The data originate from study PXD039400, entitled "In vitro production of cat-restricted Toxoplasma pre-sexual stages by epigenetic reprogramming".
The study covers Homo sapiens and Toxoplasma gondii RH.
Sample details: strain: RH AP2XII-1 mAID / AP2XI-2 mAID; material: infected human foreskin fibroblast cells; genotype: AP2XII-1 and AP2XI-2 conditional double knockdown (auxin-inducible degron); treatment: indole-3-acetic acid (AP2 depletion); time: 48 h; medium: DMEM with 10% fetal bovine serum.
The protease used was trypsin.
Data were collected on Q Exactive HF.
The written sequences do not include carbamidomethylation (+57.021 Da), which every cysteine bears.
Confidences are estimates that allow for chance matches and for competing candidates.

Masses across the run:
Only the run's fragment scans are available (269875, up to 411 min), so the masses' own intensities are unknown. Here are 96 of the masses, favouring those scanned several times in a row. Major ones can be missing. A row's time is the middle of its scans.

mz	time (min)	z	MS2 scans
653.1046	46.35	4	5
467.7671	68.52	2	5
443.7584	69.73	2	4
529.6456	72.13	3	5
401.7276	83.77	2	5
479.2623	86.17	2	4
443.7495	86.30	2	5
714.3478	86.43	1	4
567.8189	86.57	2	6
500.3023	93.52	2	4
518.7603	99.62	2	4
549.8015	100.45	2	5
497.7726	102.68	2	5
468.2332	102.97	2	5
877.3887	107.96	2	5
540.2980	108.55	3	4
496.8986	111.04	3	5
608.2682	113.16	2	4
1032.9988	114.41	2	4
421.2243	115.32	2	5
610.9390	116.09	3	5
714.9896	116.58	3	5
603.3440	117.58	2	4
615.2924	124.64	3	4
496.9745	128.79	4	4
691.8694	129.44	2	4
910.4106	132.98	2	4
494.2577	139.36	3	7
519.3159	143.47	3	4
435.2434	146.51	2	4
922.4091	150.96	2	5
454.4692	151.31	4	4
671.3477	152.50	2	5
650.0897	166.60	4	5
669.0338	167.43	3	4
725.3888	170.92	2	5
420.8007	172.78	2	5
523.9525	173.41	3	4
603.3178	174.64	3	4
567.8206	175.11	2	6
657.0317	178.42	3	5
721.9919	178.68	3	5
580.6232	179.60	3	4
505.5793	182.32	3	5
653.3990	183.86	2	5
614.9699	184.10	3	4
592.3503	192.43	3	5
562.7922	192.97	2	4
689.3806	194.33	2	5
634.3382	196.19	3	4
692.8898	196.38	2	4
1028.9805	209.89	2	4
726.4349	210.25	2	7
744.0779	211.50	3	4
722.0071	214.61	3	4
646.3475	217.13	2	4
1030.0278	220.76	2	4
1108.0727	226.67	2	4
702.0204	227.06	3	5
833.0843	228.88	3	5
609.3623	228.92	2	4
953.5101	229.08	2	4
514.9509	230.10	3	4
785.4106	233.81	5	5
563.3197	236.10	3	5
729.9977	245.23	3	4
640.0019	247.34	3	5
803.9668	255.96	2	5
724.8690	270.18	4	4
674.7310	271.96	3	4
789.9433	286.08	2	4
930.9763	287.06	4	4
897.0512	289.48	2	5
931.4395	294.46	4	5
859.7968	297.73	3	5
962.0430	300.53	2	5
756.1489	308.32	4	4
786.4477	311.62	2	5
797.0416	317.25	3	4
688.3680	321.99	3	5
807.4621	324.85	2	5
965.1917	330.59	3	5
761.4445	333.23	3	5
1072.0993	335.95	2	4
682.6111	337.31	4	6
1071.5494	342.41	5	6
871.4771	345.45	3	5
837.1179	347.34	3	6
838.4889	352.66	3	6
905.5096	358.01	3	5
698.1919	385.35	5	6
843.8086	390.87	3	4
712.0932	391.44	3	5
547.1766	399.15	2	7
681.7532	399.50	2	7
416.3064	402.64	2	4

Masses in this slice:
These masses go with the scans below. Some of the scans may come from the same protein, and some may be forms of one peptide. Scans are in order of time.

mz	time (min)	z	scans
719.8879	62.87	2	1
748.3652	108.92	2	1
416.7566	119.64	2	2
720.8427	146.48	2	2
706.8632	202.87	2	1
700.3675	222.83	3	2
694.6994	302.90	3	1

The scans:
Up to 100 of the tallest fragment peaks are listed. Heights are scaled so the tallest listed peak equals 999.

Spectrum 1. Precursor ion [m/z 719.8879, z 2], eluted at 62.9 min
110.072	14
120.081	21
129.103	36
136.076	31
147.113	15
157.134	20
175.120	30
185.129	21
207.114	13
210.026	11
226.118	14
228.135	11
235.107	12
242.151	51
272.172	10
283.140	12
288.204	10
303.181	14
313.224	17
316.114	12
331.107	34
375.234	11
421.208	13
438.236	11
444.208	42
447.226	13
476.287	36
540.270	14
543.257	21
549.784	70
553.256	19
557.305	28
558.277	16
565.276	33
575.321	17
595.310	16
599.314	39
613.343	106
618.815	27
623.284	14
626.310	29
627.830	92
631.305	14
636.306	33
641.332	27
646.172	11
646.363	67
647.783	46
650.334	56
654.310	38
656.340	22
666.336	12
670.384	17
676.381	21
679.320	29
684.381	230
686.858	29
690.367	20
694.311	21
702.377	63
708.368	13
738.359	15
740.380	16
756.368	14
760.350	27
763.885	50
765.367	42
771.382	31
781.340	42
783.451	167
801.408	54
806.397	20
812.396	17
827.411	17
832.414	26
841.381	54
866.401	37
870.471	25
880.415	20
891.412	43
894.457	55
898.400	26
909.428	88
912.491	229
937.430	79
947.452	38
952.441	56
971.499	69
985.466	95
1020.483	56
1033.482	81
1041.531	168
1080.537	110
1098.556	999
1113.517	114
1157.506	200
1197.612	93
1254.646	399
Putative IDs:
1) ALGVGEEVAHTSLR, probability 99%
Ion assignments:
175.120	y1
288.204	y2
375.234	y3
476.287	y4
613.343	y5
684.381	y6
783.451	y7
912.491	y8
1041.531	y9
1098.556	y10
549.784	y10(2+)
1197.612	y11
599.314	y11(2+)
1254.646	y12
627.830	y12(2+)
185.129	b2
242.151	b3
1080.537	y10-H2O
618.815	y12-H2O(2+)
157.134	a2
316.114	internal GEE
110.072	Imm-H

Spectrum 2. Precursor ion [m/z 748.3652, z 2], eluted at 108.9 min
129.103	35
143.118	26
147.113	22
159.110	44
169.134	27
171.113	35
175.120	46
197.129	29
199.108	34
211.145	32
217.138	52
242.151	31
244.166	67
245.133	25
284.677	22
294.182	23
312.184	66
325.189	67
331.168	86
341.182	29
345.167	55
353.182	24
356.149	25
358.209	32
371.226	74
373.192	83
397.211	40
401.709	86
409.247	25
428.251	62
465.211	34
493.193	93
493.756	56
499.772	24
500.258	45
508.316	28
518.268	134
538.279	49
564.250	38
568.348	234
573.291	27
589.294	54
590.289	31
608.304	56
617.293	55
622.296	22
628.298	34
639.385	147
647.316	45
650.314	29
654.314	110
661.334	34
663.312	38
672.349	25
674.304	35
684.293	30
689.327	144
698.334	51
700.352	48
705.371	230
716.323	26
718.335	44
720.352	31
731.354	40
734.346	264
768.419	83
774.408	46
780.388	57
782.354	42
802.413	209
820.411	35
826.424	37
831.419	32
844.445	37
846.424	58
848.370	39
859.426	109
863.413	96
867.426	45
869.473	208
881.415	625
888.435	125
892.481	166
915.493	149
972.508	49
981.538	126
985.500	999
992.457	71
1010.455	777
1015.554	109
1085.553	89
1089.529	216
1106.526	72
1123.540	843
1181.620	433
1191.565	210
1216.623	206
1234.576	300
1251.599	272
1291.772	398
Putative IDs:
1) MLQLEFSESQGAR, probability 99%
Ion assignments:
175.120	y1
518.268	y5
647.316	y6
734.346	y7
881.415	y8
1010.455	y9
1123.540	y10
1251.599	y11
245.133	b2
373.192	b3
500.258	y5-H2O
863.413	y8-H2O
992.457	y9-H2O
1106.526	y10-NH3
1234.576	y11-NH3
617.293	y11-H2O(2+)
831.419	b7-H2O
217.138	a2
493.193	internal EFSE
Probably mixed in: TPLPVPGLEAADQGK (2+), giving y1 147.113, b2 199.108, b4 409.247, b5 508.316, y6 589.294, y7 718.335, y10 985.500, y12 1181.620

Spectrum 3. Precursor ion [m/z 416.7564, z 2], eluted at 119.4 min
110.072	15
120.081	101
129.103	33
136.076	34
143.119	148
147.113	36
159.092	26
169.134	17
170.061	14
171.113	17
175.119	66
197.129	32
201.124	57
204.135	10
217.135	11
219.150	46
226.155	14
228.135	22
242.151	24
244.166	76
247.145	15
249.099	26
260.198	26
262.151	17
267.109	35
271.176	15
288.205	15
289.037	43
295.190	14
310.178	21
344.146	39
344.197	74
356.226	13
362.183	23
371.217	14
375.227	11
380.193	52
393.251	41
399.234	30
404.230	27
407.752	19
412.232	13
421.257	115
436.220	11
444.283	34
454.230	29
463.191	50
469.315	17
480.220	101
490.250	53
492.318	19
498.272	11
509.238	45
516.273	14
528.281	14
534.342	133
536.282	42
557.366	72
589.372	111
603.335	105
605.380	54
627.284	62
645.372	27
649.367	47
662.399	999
Putative IDs:
1) GIGALFVR, probability 99%
Ion assignments:
175.119	y1
421.257	y3
534.342	y4
605.380	y5
662.399	y6
171.113	b2
228.135	b3
404.230	y3-NH3
645.372	y6-NH3
143.119	a2
407.752	p-H2O(2+)
219.150	internal FV-CO
242.151	internal IGA
247.145	internal FV
120.081	Imm-F

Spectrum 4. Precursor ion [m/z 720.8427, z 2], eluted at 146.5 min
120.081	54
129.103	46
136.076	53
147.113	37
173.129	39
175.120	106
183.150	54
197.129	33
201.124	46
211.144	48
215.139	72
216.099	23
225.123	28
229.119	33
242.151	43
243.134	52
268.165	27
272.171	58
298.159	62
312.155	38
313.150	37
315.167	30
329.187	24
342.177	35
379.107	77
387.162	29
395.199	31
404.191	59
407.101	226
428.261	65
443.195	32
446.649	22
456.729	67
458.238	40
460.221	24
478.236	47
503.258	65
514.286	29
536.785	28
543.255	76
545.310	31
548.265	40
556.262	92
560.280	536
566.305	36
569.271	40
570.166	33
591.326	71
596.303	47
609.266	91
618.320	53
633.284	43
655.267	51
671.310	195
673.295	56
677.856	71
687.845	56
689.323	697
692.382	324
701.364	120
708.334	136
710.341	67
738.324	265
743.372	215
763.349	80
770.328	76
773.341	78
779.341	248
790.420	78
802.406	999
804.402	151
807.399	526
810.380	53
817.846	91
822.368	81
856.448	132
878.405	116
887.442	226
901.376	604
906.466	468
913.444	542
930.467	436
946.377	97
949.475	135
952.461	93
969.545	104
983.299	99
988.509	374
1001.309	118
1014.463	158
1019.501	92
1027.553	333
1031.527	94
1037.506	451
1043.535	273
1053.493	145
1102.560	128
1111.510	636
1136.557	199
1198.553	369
Putative IDs:
1) ELSPLYEMEMAK, probability 99%
Ion assignments:
147.113	y1
478.236	y4
609.266	y5
738.324	y6
901.376	y7
1014.463	y8
1111.510	y9
556.262	y9(2+)
1198.553	y10
243.134	b2
129.103	y1-H2O
201.124	y2-NH3
460.221	y4-H2O
225.123	b2-H2O
312.155	b3-H2O
215.139	a2
136.076	Imm-Y

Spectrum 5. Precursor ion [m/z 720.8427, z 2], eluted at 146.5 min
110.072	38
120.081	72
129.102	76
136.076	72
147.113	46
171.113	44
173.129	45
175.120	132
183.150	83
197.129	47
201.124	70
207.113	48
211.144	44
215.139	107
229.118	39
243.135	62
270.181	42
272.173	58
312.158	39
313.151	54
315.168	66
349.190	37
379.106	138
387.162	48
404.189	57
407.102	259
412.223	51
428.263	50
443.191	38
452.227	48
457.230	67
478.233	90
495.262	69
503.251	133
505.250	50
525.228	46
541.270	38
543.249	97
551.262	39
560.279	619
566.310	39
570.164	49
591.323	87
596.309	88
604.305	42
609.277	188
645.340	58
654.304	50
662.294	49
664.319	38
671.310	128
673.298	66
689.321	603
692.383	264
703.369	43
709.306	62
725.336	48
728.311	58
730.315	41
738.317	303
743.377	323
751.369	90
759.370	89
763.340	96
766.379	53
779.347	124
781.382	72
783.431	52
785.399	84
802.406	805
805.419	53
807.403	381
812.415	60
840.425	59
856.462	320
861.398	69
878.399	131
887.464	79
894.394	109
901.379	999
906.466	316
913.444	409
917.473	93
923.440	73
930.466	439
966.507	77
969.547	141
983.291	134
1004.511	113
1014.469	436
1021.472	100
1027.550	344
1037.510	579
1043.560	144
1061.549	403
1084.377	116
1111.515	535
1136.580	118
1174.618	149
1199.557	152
The same precursor as scan 4 and at about the same time. Recurring here: scan 4's b2, y1, y4, y5, y6, y7, y8 and y9.
Putative IDs:
1) ELSPLYEMEMAK, probability 99%
Ion assignments:
147.113	y1
349.190	y3
478.233	y4
609.277	y5
738.317	y6
901.379	y7
1014.469	y8
1111.515	y9
243.135	b2
703.369	b6
129.102	y1-H2O
201.124	y2-NH3
312.158	b3-H2O
215.139	a2
503.251	internal PLYE
136.076	Imm-Y
Probably mixed in: GATNELLFTNSFK (2+), giving y5 596.309, y6 743.377, y7 856.462, y8 969.547

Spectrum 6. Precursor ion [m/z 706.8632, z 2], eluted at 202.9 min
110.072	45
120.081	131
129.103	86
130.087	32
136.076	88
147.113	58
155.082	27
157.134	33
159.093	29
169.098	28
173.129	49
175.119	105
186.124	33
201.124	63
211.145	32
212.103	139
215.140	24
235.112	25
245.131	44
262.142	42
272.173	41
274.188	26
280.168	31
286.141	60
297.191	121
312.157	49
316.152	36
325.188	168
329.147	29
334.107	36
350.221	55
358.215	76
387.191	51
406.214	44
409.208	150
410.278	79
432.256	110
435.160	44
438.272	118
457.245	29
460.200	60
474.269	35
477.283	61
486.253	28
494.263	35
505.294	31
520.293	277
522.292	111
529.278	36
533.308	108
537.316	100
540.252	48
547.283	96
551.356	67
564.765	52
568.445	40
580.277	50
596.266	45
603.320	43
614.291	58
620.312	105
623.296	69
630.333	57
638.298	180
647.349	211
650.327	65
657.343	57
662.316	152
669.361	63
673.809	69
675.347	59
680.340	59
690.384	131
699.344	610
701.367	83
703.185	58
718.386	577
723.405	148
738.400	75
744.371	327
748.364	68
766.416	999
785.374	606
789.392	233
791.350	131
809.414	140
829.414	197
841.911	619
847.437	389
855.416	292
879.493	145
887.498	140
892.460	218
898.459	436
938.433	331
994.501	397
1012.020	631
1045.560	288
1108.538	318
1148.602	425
Putative IDs:
1) VTDAM(+15.99)LPFLFDK, probability 99%
Ion assignments:
147.113	y1
262.142	y2
409.208	y3
522.292	y4
669.361	y5
766.416	y6
879.493	y7
201.124	b2
316.152	b3
387.191	b4
744.371	b7
129.103	y1-H2O
130.087	y1-NH3
1148.602	y10-CH4SO
173.129	a2
120.081	Imm-F

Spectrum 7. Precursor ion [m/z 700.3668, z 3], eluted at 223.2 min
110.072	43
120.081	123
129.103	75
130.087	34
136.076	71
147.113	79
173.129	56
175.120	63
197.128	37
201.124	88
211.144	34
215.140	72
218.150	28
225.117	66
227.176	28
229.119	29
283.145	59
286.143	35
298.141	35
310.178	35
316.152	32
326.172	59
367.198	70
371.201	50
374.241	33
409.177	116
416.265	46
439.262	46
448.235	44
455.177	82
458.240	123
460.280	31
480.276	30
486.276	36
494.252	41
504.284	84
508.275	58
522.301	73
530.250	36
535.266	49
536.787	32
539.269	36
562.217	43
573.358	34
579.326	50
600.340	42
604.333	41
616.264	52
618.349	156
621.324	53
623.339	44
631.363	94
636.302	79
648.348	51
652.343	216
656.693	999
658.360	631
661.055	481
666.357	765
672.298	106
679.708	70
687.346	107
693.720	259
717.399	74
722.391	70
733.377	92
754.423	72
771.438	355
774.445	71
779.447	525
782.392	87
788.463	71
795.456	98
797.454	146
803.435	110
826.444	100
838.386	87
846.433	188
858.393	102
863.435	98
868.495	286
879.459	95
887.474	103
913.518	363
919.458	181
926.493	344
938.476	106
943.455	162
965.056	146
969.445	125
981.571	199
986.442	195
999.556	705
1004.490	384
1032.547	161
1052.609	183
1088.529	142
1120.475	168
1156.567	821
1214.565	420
Putative IDs:
1) LPIDVDEM(+15.99)GIDLLSLSSHK at M+1, probability 99%
Ion assignments:
147.113	y1
371.201	y3
458.240	y4
658.360	y6
771.438	y7
999.556	y9
211.144	b2
439.262	b4
782.392	b7
986.442	b9
1214.565	b11
129.103	y1-H2O
130.087	y1-NH3
754.423	y7-NH3
286.143	internal GID
326.172	internal PID
110.072	Imm-H

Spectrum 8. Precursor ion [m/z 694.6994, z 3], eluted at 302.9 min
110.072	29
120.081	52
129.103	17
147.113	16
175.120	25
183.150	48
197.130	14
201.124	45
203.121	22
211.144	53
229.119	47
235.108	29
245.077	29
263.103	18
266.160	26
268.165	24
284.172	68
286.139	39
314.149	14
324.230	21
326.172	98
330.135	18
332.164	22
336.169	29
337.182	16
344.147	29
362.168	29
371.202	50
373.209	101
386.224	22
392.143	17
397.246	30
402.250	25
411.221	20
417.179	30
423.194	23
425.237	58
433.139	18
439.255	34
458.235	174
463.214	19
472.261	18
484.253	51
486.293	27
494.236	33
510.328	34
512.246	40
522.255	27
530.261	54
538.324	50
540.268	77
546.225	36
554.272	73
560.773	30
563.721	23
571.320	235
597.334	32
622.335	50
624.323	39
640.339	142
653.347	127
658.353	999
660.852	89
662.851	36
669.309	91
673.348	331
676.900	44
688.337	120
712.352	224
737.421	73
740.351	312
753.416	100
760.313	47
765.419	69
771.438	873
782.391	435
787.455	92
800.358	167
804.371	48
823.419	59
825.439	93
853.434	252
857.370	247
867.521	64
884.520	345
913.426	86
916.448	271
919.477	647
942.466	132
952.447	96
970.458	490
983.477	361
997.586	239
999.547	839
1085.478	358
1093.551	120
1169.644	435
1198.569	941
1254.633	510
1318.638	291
Putative IDs:
1) LPIDVDEMGIDLLSLSSHK, probability 98%
Ion assignments:
147.113	y1
284.172	y2
371.202	y3
458.235	y4
571.320	y5
658.353	y6
771.438	y7
386.224	y7(2+)
884.520	y8
999.547	y9
1169.644	y11
211.144	b2
324.230	b3
439.255	b4
538.324	b5
653.347	b6
782.391	b7
913.426	b8
970.458	b9
1198.569	b11
129.103	y1-H2O
266.160	y2-H2O
640.339	y6-H2O
753.416	y7-H2O
952.447	b9-H2O
183.150	a2
510.328	a5
942.466	a9
201.124	internal LS
229.119	internal ID
245.077	internal DE
286.139	internal GID
326.172	internal PID
344.147	internal VDE
417.179	internal MGID
425.237	internal PIDV
433.139	internal DEMG
540.268	internal PIDVD
669.309	internal PIDVDE
110.072	Imm-H
Probably mixed in: ERGPNWIVEDFLPTHPFFVNM(+15.99)GR (4+), giving y1 175.120, b5 554.272, b6 740.351, b7 853.434, y8 983.477, y11 1318.638

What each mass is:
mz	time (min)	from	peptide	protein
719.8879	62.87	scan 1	ALGVGEEVAHTSLR	cysteine desulfurase (V4Z6Q0)
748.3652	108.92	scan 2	MLQLEFSESQGAR	cysteine desulfurase (V4Z6Q0)
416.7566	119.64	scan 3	GIGALFVR	cysteine desulfurase (V4Z6Q0)
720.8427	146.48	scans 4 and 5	ELSPLYEMEMAK	cysteine desulfurase (V4Z6Q0)
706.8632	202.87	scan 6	VTDAM(+15.99)LPFLFDK	cysteine desulfurase (V4Z6Q0)
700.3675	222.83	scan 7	LPIDVDEM(+15.99)GIDLLSLSSHK at M+1	cysteine desulfurase (V4Z6Q0)
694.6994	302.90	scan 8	LPIDVDEMGIDLLSLSSHK	cysteine desulfurase (V4Z6Q0)

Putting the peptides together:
- Scans 1, 2, 3, 4, 5, 6, 7 and 8: 6 peptides of cysteine desulfurase (BN1205_008950, V4Z6Q0, Toxoplasma gondii). These scans cover residues 203-214, 318-330, 401-419, 425-432, 556-569 and 597-608 of its 630 residues.